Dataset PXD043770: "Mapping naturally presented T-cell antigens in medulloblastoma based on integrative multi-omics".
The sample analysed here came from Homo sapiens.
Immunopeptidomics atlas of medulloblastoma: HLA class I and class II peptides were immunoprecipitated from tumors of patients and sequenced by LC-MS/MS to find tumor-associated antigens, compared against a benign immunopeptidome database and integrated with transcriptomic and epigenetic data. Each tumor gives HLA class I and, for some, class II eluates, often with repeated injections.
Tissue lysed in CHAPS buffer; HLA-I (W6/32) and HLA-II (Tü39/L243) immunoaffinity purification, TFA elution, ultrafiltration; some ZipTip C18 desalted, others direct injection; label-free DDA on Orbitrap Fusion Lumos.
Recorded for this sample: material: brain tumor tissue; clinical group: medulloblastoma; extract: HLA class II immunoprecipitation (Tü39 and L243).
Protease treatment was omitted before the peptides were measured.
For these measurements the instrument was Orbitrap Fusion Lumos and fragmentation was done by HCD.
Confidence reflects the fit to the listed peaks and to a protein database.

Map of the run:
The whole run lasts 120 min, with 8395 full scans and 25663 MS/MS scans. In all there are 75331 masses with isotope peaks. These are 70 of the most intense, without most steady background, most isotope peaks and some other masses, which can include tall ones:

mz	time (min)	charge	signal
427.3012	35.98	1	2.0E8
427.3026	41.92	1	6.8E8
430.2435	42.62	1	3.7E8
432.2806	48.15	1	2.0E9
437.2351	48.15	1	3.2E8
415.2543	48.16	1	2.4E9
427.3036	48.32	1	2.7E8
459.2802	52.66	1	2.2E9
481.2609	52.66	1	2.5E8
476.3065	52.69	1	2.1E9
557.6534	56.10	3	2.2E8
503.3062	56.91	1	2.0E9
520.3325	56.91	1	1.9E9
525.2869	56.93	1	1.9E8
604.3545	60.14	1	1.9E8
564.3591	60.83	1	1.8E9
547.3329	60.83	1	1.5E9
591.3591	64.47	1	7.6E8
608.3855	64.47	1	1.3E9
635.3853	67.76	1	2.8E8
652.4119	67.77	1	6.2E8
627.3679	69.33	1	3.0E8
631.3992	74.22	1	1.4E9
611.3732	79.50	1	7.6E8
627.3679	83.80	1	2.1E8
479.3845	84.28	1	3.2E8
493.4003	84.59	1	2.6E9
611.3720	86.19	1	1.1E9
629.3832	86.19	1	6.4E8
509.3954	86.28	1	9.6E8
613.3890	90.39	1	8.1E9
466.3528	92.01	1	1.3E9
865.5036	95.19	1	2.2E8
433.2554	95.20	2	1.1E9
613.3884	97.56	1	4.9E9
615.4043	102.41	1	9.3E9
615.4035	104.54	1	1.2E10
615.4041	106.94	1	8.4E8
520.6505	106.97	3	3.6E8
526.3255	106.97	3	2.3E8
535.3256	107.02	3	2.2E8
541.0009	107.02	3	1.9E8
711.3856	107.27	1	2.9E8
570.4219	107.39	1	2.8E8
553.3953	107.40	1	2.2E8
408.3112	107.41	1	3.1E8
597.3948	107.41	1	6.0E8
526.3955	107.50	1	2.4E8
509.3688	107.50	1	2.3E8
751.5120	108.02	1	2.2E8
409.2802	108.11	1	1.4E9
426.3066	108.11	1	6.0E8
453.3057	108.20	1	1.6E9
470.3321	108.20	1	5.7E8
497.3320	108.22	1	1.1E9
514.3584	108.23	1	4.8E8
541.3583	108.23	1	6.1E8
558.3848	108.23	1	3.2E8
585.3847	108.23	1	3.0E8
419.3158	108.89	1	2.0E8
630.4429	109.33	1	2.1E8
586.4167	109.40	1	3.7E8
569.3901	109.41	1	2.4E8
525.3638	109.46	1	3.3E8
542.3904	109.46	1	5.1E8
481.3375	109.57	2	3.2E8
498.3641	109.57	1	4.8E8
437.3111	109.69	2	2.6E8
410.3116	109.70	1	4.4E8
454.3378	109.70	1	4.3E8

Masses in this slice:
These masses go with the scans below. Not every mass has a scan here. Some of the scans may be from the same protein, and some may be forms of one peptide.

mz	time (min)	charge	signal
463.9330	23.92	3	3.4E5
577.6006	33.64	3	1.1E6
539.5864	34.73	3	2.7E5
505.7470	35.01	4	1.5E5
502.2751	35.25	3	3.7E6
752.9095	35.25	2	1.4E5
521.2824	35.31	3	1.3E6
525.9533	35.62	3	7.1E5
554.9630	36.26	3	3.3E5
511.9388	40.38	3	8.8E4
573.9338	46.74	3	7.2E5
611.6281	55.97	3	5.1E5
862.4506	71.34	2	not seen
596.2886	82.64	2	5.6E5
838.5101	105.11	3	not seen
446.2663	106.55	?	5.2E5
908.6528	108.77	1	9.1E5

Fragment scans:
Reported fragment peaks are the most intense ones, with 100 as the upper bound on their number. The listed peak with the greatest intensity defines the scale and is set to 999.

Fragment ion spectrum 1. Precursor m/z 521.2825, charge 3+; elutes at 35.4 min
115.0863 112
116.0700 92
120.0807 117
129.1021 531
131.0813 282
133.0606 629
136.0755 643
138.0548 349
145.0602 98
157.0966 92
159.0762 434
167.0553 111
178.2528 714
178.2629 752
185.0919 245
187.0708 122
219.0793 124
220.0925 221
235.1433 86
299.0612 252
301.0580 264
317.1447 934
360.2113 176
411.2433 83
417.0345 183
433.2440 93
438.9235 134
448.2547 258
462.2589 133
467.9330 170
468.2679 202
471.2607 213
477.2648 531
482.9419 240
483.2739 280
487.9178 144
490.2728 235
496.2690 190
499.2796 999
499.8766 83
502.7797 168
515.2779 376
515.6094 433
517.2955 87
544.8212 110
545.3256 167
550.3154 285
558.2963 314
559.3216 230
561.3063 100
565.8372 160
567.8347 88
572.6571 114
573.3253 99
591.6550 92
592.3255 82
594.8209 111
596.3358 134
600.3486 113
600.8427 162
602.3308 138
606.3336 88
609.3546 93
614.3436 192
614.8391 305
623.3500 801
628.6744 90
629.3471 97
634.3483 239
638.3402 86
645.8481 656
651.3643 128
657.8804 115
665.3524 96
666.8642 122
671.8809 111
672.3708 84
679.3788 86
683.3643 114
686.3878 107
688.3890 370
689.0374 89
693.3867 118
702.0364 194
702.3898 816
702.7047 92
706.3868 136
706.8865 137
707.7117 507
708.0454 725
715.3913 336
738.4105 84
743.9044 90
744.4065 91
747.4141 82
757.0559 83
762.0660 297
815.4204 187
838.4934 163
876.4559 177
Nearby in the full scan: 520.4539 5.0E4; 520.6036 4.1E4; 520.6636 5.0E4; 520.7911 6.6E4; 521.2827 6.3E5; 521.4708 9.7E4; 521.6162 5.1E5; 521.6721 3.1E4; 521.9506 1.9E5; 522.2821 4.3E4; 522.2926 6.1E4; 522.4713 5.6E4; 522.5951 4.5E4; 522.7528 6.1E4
Proposed sequence: DAKRYIEKIQPSGG, 99%
Fragment assignments: 133.0606: y2 | 136.0755: imm. Y | 159.0762: a2 | 187.0708: b2 | 220.0925: y3 | 317.1447: y4 | 482.9419: y13^3+ | 483.2739: y13^3+ isotope | 502.7797: b8^2+ | 515.2779: prec-H2O^3+ | 515.6094: prec-NH3^3+ | 550.3154: b9-H2O^2+ | 559.3216: b9^2+ | 614.3436: b10-H2O^2+ | 614.8391: b10-NH3^2+ | 623.3500: b10^2+ | 671.8809: b11^2+ | 679.3788: y12-H2O^2+ | 686.3878: y7 | 688.3890: y12^2+ | 706.3868: b12-H2O^2+ | 706.8865: b12-NH3^2+ | 715.3913: b12^2+ | 743.9044: b13^2+ | 744.4065: b13^2+ isotope | 747.4141: b6 | 815.4204: y8 | 876.4559: b7

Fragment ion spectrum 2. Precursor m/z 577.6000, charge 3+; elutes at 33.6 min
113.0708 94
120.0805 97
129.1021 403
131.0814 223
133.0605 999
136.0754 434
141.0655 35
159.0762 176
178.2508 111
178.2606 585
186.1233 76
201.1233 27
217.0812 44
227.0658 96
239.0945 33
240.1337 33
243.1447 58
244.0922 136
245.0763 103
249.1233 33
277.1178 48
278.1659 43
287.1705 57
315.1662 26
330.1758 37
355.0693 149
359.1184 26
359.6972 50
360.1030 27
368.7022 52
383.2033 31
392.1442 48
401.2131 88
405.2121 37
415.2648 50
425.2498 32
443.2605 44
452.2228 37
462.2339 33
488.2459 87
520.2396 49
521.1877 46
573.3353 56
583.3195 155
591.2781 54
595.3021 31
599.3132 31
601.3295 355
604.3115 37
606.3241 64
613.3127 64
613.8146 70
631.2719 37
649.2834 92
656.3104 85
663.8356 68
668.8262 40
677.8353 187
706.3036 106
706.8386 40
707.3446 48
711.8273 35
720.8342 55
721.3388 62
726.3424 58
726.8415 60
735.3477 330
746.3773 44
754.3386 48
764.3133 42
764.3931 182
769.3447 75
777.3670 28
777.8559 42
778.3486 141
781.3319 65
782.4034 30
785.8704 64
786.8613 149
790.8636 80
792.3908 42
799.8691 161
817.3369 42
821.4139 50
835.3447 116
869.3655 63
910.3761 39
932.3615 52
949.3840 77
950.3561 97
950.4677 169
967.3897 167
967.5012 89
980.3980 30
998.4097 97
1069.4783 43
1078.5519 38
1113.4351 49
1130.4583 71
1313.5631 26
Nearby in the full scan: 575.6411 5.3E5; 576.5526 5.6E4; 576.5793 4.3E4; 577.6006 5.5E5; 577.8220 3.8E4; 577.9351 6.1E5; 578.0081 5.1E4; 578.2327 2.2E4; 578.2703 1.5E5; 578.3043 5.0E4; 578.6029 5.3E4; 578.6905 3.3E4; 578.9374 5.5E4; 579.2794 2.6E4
Proposed sequence: GTGGKSIYGEKFEDEN, 99%
Fragment assignments: 120.0805: imm. F | 131.0814: a2 | 133.0605: y1 | 136.0754: imm. Y | 141.0655: b2-H2O | 159.0762: b2 | 186.1233: internal GK | 201.1233: internal SI | 243.1447: internal GGK | 244.0922: y2-H2O | 245.0763: y2-NH3 | 249.1233: internal FE-CO | 277.1178: internal FE | 315.1662: internal GEK | 330.1758: internal GGKS | 359.1184: y3-H2O | 360.1030: y3-NH3 | 383.2033: b5-H2O | 392.1442: internal FED | 401.2131: b5 | 405.2121: internal EKF | 462.2339: internal GEKF | 488.2459: b6 | 520.2396: internal KFED | 521.1877: internal FEDE | 573.3353: a7 | 583.3195: b7-H2O | 601.3295: b7 | 604.3115: b12-H2O^2+ | 613.3127: b12^2+ | 613.8146: b12^2+ isotope | 668.8262: b13-H2O^2+ | 677.8353: b13^2+ | 720.8342: y12-H2O^2+ | 721.3388: y12-H2O^2+ isotope | 726.3424: b14-H2O^2+ | 726.8415: b14-NH3^2+ | 735.3477: b14^2+ | 746.3773: b8-H2O | 764.3133: y6-NH3 | 764.3931: b8 | 777.8559: y14-H2O^2+ | 778.3486: y14-NH3^2+ | 781.3319: y6 | 786.8613: y14^2+ | 790.8636: b15-H2O^2+ | 799.8691: b15^2+ | 821.4139: b9 | 910.3761: y7 | 949.3840: y8-H2O | 967.3897: y8 | 1078.5519: b11 | 1113.4351: y9-NH3 | 1130.4583: y9 | 1313.5631: y11-NH3

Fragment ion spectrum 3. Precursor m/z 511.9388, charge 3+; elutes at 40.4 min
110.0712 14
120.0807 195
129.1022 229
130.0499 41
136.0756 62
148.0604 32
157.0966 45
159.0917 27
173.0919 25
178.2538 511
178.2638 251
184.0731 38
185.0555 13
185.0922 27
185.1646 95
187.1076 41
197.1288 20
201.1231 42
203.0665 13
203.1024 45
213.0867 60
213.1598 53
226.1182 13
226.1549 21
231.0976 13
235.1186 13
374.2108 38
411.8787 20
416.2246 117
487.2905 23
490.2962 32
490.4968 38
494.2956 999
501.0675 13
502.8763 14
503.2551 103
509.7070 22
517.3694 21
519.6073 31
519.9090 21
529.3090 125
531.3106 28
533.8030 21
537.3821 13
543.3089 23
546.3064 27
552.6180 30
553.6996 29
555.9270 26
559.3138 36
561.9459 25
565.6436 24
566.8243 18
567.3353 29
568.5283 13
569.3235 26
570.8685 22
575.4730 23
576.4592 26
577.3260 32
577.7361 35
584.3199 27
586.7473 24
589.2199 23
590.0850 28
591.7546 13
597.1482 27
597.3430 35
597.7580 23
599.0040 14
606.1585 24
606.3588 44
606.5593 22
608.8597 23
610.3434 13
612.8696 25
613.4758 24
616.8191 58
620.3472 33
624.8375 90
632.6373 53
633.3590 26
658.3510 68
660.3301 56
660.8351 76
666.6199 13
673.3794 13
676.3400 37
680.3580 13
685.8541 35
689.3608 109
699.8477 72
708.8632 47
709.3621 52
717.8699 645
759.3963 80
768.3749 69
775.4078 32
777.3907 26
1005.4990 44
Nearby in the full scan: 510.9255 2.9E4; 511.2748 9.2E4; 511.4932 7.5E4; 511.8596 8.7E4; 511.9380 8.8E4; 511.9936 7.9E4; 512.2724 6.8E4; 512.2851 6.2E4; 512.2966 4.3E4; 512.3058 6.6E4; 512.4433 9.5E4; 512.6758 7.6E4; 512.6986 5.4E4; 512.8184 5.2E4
Proposed sequence: no confident match

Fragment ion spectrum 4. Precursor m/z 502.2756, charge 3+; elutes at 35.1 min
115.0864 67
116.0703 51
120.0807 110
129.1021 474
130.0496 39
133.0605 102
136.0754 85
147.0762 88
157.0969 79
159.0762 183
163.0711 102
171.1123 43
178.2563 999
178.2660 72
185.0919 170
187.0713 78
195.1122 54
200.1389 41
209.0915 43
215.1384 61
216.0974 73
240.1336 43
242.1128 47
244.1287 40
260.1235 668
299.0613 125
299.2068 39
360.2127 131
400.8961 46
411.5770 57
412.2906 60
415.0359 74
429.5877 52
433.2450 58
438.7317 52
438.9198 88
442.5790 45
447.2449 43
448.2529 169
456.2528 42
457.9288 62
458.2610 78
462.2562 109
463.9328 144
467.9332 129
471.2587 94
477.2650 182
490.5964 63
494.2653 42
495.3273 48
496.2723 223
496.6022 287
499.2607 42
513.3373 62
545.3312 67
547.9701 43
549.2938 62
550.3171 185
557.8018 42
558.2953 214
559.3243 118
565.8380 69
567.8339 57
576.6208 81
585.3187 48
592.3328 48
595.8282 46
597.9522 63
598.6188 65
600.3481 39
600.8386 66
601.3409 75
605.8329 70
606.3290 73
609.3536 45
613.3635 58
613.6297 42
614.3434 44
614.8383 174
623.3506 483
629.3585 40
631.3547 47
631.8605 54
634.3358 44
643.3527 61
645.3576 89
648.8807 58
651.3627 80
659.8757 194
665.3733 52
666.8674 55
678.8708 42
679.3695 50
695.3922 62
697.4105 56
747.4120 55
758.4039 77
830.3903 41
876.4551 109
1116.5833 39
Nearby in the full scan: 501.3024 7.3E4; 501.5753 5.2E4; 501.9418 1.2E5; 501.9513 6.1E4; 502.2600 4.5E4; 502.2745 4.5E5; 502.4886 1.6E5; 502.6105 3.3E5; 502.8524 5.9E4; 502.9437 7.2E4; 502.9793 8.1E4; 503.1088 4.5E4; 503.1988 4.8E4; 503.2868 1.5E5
Against scan 1, this peptide measures about 57.02 Da lighter. Recurring here: scan 1's b2, b6, b7, b9^2+ and b10^2+. Shifted by that mass, divided by the ion's charge: that scan's y3 to 163.0711 (y2 here), y4 to 260.1235 (y3 here), y7 to 629.3585 (y6 here), y8 to 758.4039 (y7 here), y12^2+ to 659.8757 (y11^2+ here).
Proposed sequence: DAKRYIEKIQPSG, 99%
Fragment assignments: 136.0754: imm. Y | 159.0762: a2 | 163.0711: y2 | 187.0713: b2 | 242.1128: y3-H2O | 260.1235: y3 | 438.7317: b7^2+ | 463.9328: y12^3+ | 494.2653: b8-NH3^2+ | 496.2723: prec-H2O^3+ | 496.6022: prec-NH3^3+ | 550.3171: b9-H2O^2+ | 559.3243: b9^2+ | 595.8282: y10^2+ | 614.3434: b10-H2O^2+ | 614.8383: b10-NH3^2+ | 623.3506: b10^2+ | 629.3585: y6 | 634.3358: b5 | 651.3627: y11-NH3^2+ | 659.8757: y11^2+ | 695.3922: y12^2+ | 747.4120: b6 | 758.4039: y7 | 876.4551: b7

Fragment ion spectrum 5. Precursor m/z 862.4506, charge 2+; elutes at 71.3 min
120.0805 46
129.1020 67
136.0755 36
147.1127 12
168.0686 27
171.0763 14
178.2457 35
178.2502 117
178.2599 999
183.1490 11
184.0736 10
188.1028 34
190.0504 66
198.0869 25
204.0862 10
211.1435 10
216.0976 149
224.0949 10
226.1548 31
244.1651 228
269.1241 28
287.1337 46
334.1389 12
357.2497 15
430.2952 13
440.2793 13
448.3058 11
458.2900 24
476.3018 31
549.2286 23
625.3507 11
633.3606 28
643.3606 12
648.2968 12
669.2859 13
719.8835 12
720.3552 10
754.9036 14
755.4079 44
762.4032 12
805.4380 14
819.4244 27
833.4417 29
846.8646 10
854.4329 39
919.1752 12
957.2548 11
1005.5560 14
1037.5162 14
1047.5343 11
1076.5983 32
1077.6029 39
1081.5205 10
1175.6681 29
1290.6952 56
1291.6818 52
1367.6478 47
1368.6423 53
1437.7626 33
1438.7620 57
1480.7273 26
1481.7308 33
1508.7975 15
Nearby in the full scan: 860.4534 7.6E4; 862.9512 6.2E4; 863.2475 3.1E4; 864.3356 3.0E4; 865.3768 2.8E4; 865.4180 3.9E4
Proposed sequence: NTAFDVAEKYLDIPK, 99%
Fragment assignments: 120.0805: imm. F | 129.1020: y1-H2O | 136.0755: imm. Y | 147.1127: y1 | 188.1028: a2 | 198.0869: b2-H2O | 216.0976: b2 | 226.1548: y2-H2O | 244.1651: y2 | 269.1241: b3-H2O | 287.1337: b3 | 334.1389: internal AFD | 357.2497: y3 | 549.2286: b5 | 648.2968: b6 | 754.9036: y13^2+ | 1005.5560: y8 | 1076.5983: y9 | 1077.6029: y9 isotope | 1175.6681: y10 | 1290.6952: y11 | 1367.6478: b12 | 1368.6423: b12 isotope | 1437.7626: y12 | 1438.7620: y12 isotope | 1480.7273: b13 | 1481.7308: b13 isotope | 1508.7975: y13

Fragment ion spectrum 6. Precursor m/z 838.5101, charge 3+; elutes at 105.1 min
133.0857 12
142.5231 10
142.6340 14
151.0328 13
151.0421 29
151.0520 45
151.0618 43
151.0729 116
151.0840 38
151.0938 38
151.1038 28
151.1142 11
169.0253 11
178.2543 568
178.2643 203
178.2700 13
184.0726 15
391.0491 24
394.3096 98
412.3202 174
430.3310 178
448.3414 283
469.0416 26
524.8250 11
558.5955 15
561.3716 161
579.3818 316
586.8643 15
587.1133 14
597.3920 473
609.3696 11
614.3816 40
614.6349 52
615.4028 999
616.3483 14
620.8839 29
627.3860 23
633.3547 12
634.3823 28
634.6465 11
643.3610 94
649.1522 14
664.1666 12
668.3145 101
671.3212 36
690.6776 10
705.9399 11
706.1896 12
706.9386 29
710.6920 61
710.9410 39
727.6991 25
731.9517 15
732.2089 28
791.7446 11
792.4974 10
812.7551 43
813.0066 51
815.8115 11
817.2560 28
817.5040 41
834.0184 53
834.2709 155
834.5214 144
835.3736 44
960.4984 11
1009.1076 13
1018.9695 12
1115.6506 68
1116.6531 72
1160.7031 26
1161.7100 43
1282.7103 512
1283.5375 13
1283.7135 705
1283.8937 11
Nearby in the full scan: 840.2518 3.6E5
Proposed sequence: none found

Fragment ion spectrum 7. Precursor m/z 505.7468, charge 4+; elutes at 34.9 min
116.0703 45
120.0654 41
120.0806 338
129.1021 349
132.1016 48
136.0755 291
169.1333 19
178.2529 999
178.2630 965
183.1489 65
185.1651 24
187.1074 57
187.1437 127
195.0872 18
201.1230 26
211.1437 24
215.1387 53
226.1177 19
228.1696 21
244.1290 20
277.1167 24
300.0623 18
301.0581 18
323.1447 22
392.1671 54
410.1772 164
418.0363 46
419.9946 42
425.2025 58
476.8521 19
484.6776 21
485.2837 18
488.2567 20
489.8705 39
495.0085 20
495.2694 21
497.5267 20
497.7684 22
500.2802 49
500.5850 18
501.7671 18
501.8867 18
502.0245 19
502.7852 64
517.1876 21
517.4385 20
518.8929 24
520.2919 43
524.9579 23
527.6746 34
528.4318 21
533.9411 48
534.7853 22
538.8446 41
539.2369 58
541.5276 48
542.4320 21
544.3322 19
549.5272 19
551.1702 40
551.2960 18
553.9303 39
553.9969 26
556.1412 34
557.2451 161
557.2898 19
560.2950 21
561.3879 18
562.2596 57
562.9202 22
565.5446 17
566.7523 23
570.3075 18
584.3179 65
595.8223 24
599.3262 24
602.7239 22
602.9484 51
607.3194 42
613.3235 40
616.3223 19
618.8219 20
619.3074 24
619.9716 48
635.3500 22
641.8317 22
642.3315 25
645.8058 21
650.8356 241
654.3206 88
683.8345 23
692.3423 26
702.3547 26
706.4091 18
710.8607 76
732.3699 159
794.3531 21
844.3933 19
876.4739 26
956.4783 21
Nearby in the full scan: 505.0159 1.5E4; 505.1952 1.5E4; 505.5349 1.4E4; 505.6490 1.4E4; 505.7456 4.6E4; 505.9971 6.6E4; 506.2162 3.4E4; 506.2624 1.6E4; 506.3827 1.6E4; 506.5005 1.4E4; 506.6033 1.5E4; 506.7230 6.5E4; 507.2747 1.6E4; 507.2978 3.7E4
Proposed sequence: HGQSFYSTRPPSIHKDY, 99%
Fragment assignments: 120.0806: imm. F | 136.0755: imm. Y | 195.0872: b2 | 323.1447: b3 | 392.1671: b4-H2O | 410.1772: b4 | 425.2025: y3 | 539.2369: b5-H2O | 557.2451: b5 | 562.2596: y4 | 607.3194: y10^2+ | 641.8317: y11-H2O^2+ | 642.3315: y11-H2O^2+ isotope | 650.8356: y11^2+ | 732.3699: y12^2+ | 956.4783: y8

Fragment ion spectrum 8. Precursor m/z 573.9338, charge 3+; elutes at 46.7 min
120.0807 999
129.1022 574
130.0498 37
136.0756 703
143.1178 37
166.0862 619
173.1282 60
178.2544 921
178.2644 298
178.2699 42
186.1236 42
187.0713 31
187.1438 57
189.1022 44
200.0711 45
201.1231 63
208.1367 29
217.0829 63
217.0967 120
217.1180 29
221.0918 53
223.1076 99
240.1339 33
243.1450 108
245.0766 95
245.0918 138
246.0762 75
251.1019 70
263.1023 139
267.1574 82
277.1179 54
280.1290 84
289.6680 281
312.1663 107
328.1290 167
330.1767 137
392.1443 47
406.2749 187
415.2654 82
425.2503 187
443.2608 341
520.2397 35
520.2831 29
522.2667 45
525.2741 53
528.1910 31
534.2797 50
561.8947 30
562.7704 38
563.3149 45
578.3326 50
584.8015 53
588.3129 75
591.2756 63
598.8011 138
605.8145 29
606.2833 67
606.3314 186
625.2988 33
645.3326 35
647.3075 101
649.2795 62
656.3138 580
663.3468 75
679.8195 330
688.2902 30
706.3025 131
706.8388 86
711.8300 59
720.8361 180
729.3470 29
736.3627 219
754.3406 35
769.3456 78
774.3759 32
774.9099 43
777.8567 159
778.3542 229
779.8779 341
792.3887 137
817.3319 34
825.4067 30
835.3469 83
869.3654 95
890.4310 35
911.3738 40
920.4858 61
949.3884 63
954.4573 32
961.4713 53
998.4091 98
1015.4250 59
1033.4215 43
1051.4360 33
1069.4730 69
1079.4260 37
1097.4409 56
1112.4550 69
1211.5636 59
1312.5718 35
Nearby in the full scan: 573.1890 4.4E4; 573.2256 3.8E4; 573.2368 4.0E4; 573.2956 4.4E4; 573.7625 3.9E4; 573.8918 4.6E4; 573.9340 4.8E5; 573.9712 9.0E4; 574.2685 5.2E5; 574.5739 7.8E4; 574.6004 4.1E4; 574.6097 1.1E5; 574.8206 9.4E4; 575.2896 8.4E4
Proposed sequence: GGKSIYGEKFEDENF, 99%
Fragment assignments: 120.0807: imm. F | 136.0756: imm. Y | 166.0862: y1 | 173.1282: internal SI-CO | 186.1236: internal GK | 187.0713: internal GE | 201.1231: internal SI | 217.0829: internal ED-CO | 221.0918: internal YG | 243.1450: b3 | 245.0766: internal ED | 263.1023: y2-NH3 | 277.1179: internal FE | 280.1290: y2 | 312.1663: b4-H2O | 330.1767: b4 | 392.1443: y3-NH3 | 415.2654: a5 | 425.2503: b5-H2O | 443.2608: b5 | 520.2397: internal KFED | 525.2741: b10-H2O^2+ | 534.2797: b10^2+ | 588.3129: b6-H2O | 598.8011: b11^2+ | 645.3326: b7-H2O | 647.3075: b12-H2O^2+ | 656.3138: b12^2+ | 663.3468: b7 | 711.8300: b13-H2O^2+ | 720.8361: b13^2+ | 769.3456: b14-NH3^2+ | 774.3759: b8-H2O | 777.8567: b14^2+ | 778.3542: b14^2+ isotope | 792.3887: b8 | 911.3738: y7-NH3 | 920.4858: b9 | 1097.4409: y9-NH3

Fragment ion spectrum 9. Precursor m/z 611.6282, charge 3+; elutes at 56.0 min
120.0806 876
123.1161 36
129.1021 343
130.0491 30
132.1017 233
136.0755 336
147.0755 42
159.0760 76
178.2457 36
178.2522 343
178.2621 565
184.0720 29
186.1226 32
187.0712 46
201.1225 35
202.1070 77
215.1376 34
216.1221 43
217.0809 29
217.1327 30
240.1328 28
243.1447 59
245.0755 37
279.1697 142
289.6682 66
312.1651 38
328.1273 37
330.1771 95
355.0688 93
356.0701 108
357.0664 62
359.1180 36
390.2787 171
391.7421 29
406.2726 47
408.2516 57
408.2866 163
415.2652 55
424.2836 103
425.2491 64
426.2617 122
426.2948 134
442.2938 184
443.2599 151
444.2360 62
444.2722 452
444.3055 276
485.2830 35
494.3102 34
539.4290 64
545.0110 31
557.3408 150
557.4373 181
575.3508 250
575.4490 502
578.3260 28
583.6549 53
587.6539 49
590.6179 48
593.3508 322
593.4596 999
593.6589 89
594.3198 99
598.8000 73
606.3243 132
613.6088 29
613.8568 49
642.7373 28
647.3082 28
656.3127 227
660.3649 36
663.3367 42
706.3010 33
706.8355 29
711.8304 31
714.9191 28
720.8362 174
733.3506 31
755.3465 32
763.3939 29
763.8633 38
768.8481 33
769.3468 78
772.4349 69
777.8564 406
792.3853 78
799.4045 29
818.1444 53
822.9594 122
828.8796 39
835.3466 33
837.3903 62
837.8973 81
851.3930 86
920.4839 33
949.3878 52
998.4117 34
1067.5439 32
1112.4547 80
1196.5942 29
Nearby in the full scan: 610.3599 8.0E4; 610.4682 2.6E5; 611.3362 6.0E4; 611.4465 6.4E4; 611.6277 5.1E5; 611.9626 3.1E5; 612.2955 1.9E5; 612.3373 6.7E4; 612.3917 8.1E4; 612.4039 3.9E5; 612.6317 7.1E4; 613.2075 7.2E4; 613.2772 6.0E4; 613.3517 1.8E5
Compared with scan 8, this peptide measures about 113.08 Da heavier. The peaks in common include that scan's b4, b5, b8, b9, b11^2+, b12^2+, b13^2+ and b14^2+. Shifted by that mass: scan 8's y1 to 279.1697 (y2 here).
Proposed sequence: GGKSIYGEKFEDENFI, 99%
Fragment assignments: 120.0806: imm. F | 132.1017: y1 | 136.0755: imm. Y | 243.1447: b3 | 279.1697: y2 | 312.1651: b4-H2O | 330.1771: b4 | 359.1180: internal DEN | 415.2652: a5 | 425.2491: b5-H2O | 443.2599: b5 | 578.3260: a6 | 598.8000: b11^2+ | 606.3243: b6 | 647.3082: b12-H2O^2+ | 656.3127: b12^2+ | 711.8304: b13-H2O^2+ | 720.8362: b13^2+ | 768.8481: b14-H2O^2+ | 769.3468: b14-NH3^2+ | 777.8564: b14^2+ | 792.3853: b8 | 851.3930: b15^2+ | 920.4839: b9 | 1067.5439: b10 | 1196.5942: b11

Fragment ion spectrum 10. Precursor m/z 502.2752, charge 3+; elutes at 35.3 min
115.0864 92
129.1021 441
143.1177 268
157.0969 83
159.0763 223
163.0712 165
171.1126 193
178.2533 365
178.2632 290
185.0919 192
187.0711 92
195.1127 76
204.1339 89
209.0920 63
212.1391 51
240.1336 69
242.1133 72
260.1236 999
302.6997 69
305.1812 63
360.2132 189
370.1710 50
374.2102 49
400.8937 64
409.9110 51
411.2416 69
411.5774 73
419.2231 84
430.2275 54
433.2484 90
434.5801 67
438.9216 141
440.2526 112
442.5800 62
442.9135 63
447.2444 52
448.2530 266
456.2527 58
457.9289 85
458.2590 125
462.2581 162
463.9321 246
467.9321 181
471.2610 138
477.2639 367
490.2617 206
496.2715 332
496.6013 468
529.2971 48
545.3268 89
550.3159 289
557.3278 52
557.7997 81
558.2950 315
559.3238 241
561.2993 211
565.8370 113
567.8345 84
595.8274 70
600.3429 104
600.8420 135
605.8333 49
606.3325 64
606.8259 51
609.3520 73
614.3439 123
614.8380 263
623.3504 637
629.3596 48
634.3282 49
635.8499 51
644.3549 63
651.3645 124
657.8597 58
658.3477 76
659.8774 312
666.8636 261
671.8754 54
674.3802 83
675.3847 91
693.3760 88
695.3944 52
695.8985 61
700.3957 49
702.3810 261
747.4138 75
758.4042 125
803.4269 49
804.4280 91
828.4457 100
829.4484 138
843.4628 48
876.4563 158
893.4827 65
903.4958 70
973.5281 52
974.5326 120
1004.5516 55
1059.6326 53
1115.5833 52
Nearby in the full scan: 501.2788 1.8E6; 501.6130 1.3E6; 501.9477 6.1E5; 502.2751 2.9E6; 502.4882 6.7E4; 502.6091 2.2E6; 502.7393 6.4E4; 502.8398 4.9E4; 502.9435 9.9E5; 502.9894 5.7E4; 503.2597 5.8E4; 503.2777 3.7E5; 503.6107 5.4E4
The same precursor as scan 4 and at about the same time. Shared peaks include that scan's y2, y3, y6, y7, y10^2+, y11^2+, y12^2+ and y12^3+.
Proposed sequence: DAKRYIEKIQPSG, 99%
Fragment assignments: 159.0763: a2 | 163.0712: y2 | 187.0711: b2 | 242.1133: y3-H2O | 260.1236: y3 | 370.1710: y4-H2O | 374.2102: b6^2+ | 440.2526: y11^3+ | 463.9321: y12^3+ | 496.2715: prec-H2O^3+ | 496.6013: prec-NH3^3+ | 550.3159: b9-H2O^2+ | 559.3238: b9^2+ | 595.8274: y10^2+ | 606.3325: a5 | 614.3439: b10-H2O^2+ | 614.8380: b10-NH3^2+ | 623.3504: b10^2+ | 629.3596: y6 | 634.3282: b5 | 651.3645: y11-NH3^2+ | 659.8774: y11^2+ | 671.8754: b11^2+ | 695.3944: y12^2+ | 695.8985: y12^2+ isotope | 747.4138: b6 | 758.4042: y7 | 876.4563: b7 | 1004.5516: b8
Likely interfering peptide: VATEKAVELAANTKG, 3+, precursor 501.28. Ions: 171.1126: b2 | 204.1339: y2 | 305.1812: y3 | 419.2231: y4 | 490.2617: y5 | 529.2971: b5 | 561.2993: y6 | 674.3802: y7 | 803.4269: y8 | 828.4457: b8 | 973.5281: y10

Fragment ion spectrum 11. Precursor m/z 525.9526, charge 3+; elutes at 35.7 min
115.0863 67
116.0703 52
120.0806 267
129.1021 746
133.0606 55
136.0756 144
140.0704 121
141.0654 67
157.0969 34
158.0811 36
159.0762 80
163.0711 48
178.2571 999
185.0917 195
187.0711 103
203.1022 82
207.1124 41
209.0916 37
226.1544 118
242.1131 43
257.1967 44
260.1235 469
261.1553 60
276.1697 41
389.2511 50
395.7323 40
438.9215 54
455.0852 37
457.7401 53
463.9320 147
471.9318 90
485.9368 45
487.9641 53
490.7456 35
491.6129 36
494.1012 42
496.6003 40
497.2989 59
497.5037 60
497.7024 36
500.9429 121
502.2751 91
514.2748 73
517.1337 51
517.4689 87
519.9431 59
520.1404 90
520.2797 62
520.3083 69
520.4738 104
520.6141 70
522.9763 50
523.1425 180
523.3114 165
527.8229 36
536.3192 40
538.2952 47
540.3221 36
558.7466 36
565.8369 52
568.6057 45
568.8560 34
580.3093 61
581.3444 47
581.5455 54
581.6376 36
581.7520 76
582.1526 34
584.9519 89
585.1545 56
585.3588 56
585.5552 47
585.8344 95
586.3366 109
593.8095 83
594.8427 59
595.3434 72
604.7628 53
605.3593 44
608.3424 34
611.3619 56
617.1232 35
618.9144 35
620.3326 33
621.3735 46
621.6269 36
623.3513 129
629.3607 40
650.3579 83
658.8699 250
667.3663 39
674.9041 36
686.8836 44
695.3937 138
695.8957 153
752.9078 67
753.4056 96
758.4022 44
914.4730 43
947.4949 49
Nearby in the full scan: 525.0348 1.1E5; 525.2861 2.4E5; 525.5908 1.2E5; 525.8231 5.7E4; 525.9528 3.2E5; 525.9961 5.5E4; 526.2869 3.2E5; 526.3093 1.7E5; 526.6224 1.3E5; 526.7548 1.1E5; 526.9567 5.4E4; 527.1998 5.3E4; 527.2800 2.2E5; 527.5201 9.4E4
Relative to scan 4, this peptide measures about 71.03 Da heavier. The peaks in common include that scan's y2, y3, y6, y7, y12^2+ and y12^3+. Shifted by that mass, divided by the ion's charge: scan 4's b7 to 947.4949 (b8 here), b9^2+ to 594.8427 (b10^2+ here), b10^2+ to 658.8699 (b11^2+ here).
Proposed sequence: ADAKRYIEKIQPSG, 99%
Fragment assignments: 136.0756: imm. Y | 159.0762: a2 | 163.0711: y2 | 185.0917: b4-NH3^2+ | 187.0711: b2 | 242.1131: y3-H2O | 260.1235: y3 | 463.9320: y12^3+ | 502.2751: y13^3+ | 520.2797: prec-NH3^3+ | 520.6141: prec-NH3^3+ isotope | 538.2952: b9^2+ | 585.8344: b10-H2O^2+ | 586.3366: b10-H2O^2+ isotope | 594.8427: b10^2+ | 595.3434: b10^2+ isotope | 629.3607: y6 | 650.3579: b11-NH3^2+ | 658.8699: b11^2+ | 686.8836: y12-NH3^2+ | 695.3937: y12^2+ | 695.8957: y12^2+ isotope | 752.9078: y13^2+ | 753.4056: y13^2+ isotope | 758.4022: y7 | 947.4949: b8

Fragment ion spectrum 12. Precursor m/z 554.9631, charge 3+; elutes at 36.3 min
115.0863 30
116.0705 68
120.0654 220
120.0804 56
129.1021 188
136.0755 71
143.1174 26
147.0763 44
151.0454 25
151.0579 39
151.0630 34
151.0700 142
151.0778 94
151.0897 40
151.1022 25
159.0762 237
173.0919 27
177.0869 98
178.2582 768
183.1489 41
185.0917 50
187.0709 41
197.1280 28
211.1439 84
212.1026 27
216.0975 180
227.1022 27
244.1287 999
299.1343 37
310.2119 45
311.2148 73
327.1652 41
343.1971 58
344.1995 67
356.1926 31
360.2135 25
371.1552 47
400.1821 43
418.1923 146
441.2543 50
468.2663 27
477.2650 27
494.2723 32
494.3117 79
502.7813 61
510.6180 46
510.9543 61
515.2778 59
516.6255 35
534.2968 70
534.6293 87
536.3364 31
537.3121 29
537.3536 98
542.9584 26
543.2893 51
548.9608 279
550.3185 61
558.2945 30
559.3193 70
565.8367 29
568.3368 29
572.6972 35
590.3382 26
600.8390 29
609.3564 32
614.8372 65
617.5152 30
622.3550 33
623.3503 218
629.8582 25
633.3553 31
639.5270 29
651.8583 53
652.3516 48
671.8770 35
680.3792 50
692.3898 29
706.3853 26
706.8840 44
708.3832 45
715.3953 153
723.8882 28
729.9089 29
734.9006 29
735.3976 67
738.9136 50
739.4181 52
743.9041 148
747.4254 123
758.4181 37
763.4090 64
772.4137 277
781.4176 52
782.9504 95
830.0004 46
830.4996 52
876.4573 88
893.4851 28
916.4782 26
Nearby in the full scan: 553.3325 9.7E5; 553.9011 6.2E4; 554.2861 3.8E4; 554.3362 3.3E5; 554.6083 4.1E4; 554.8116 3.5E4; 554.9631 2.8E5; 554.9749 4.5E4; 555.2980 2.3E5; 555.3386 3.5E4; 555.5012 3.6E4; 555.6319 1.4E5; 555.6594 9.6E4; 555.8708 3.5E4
Relative to scan 1, this peptide measures about 101.04 Da heavier. Shared peaks include that scan's b2, b7, b8^2+, b9^2+, b10^2+, b11^2+, b12^2+ and b13^2+. Shifted by that mass, divided by the ion's charge: scan 1's y4 to 418.1923 (y5 here), y8 to 916.4782 (y9 here), y12^2+ to 738.9136 (y13^2+ here), y13^3+ to 516.6255 (y14^3+ here).
Proposed sequence: DAKRYIEKIQPSGGT, 99%
Fragment assignments: 120.0654: y1 | 136.0755: imm. Y | 159.0762: a2 | 177.0869: y2 | 187.0709: b2 | 216.0975: y3-H2O | 299.1343: internal PSGG | 400.1821: y5-H2O | 418.1923: y5 | 502.7813: b8^2+ | 515.2778: y10^2+ | 516.6255: y14^3+ | 548.9608: prec-H2O^3+ | 550.3185: b9-H2O^2+ | 559.3193: b9^2+ | 614.8372: b10-NH3^2+ | 623.3503: b10^2+ | 671.8770: b11^2+ | 706.3853: b12-H2O^2+ | 706.8840: b12-NH3^2+ | 715.3953: b12^2+ | 729.9089: y13-H2O^2+ | 734.9006: b13-H2O^2+ | 735.3976: b13-NH3^2+ | 738.9136: y13^2+ | 739.4181: y13^2+ isotope | 743.9041: b13^2+ | 763.4090: b14-H2O^2+ | 772.4137: b14^2+ | 876.4573: b7 | 916.4782: y9

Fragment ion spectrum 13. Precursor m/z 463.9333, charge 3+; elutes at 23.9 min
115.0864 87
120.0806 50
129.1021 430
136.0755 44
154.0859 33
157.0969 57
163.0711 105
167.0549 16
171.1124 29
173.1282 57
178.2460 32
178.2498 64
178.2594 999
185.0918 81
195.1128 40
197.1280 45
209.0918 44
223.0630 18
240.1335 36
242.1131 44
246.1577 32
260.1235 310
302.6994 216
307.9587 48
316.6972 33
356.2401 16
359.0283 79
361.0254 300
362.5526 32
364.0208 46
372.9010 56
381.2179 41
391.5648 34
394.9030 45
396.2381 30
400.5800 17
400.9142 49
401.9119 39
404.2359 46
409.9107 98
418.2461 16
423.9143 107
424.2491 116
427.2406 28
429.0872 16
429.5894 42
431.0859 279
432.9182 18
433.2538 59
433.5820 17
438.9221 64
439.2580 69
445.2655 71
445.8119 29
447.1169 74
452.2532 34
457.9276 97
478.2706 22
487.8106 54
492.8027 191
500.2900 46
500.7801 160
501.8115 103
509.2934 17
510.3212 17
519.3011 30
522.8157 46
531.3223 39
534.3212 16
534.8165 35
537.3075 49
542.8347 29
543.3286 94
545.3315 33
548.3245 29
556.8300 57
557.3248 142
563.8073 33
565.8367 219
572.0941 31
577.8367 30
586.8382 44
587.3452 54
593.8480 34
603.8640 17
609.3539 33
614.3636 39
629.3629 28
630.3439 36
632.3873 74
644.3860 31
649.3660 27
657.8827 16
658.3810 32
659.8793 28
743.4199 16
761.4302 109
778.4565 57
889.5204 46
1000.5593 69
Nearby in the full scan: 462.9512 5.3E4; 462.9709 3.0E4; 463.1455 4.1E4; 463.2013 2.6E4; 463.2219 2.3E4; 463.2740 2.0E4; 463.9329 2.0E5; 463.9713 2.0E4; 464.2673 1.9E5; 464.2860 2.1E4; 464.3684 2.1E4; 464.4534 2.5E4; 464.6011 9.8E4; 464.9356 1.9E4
Compared with scan 10, the neutral mass is about 115.03 Da lighter. Shared peaks include that scan's y2, y3, y6 and y11^2+. Moved by the same mass, divided by the ion's charge: that scan's b5 to 519.3011 (b4 here), b6 to 632.3873 (b5 here), b6^2+ to 316.6972 (b5^2+ here), b7 to 761.4302 (b6 here), b8 to 889.5204 (b7 here).
Proposed sequence: AKRYIEKIQPSG, 99%
Fragment assignments: 136.0755: imm. Y | 163.0711: y2 | 242.1131: y3-H2O | 260.1235: y3 | 316.6972: b5^2+ | 356.2401: b3 | 381.2179: b6^2+ | 427.2406: y8-H2O^2+ | 433.2538: internal RYI | 445.2655: b7^2+ | 457.9276: prec-H2O^3+ | 492.8027: b8-H2O^2+ | 501.8115: b8^2+ | 519.3011: b4 | 556.8300: b9-H2O^2+ | 557.3248: b9-NH3^2+ | 565.8367: b9^2+ | 614.3636: b10^2+ | 629.3629: y6 | 632.3873: b5 | 649.3660: b11-NH3^2+ | 657.8827: b11^2+ | 659.8793: y11^2+ | 743.4199: b6-H2O | 761.4302: b6 | 889.5204: b7

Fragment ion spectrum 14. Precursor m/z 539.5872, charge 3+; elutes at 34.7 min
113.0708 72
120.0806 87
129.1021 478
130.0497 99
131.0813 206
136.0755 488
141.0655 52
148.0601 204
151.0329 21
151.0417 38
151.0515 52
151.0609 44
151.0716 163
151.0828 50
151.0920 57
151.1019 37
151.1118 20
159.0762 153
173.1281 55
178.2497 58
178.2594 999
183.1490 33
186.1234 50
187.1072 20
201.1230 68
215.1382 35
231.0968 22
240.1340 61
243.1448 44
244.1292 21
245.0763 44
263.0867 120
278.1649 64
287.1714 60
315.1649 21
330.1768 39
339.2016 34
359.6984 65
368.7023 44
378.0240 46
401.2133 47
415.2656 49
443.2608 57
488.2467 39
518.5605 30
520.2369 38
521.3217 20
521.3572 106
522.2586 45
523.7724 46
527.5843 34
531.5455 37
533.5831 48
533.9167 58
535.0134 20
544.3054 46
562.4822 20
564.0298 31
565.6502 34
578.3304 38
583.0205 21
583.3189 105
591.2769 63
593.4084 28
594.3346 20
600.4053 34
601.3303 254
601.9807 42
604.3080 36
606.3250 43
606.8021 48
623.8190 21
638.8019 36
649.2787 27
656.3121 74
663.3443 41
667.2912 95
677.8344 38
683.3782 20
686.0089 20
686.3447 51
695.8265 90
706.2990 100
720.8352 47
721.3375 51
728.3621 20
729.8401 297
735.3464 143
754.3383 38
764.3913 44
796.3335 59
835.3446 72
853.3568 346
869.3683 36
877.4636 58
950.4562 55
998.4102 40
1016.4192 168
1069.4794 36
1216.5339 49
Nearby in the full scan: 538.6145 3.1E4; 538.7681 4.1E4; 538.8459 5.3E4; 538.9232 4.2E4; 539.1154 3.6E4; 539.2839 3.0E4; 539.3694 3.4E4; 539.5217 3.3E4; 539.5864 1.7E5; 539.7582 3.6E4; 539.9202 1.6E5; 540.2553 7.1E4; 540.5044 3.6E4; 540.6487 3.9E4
Against scan 2, the neutral mass is about 114.04 Da lighter. Recurring here: that scan's b2, b5, b6, b7, b8, b13^2+ and b14^2+. Moved by the same mass, divided by the ion's charge: that scan's y6 to 667.2912 (y5 here), y7 to 796.3335 (y6 here), y8 to 853.3568 (y7 here), y9 to 1016.4192 (y8 here), y14^2+ to 729.8401 (y13^2+ here).
Proposed sequence: GTGGKSIYGEKFEDE, 99%
Fragment assignments: 120.0806: imm. F | 130.0497: y1-H2O | 131.0813: a2 | 136.0755: imm. Y | 141.0655: b2-H2O | 148.0601: y1 | 159.0762: b2 | 173.1281: internal SI-CO | 186.1234: internal GK | 201.1230: internal SI | 243.1448: internal GGK | 245.0763: y2-H2O | 263.0867: y2 | 315.1649: internal GEK | 330.1768: internal GGKS | 401.2133: b5 | 488.2467: b6 | 520.2369: internal KFED | 533.5831: prec-H2O^3+ | 533.9167: prec-H2O^3+ isotope | 583.3189: b7-H2O | 601.3303: b7 | 604.3080: b12-H2O^2+ | 649.2787: y5-H2O | 667.2912: y5 | 677.8344: b13^2+ | 720.8352: y13-H2O^2+ | 721.3375: y13-H2O^2+ isotope | 729.8401: y13^2+ | 735.3464: b14^2+ | 764.3913: b8 | 796.3335: y6 | 835.3446: y7-H2O | 853.3568: y7 | 950.4562: b10 | 998.4102: y8-H2O | 1016.4192: y8 | 1216.5339: y10

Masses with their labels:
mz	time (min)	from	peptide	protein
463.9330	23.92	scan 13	AKRYIEKIQPSG	ITIH2
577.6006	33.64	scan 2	GTGGKSIYGEKFEDEN	PPIA
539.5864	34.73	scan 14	GTGGKSIYGEKFEDE	PPIA
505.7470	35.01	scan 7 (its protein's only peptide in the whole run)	HGQSFYSTRPPSIHKDY	PILRB (rests on one peptide)
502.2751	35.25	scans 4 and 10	DAKRYIEKIQPSG	ITIH2
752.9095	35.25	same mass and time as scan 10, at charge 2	DAKRYIEKIQPSG	ITIH2
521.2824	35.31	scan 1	DAKRYIEKIQPSGG	ITIH2
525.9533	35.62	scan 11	ADAKRYIEKIQPSG	ITIH2
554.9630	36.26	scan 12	DAKRYIEKIQPSGGT	ITIH2
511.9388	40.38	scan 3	not assigned	-
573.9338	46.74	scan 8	GGKSIYGEKFEDENF	PPIA
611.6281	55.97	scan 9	GGKSIYGEKFEDENFI	PPIA
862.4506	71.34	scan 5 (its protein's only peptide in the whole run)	NTAFDVAEKYLDIPK	ACTN1 (rests on one peptide)
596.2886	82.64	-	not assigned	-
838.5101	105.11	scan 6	not assigned	-
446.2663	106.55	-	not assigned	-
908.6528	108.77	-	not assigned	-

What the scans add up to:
- Scans 1, 4, 10, 11, 12 and 13: 5 peptides of Inter-alpha-trypsin inhibitor heavy chain H2 (ITIH2, P19823). These scans cover residues 371-386 of its 946 residues.
- Scans 2, 8, 9 and 14: 4 peptides of Peptidyl-prolyl cis-trans isomerase A (PPIA, P62937). These scans cover residues 72-89 of its 165 residues.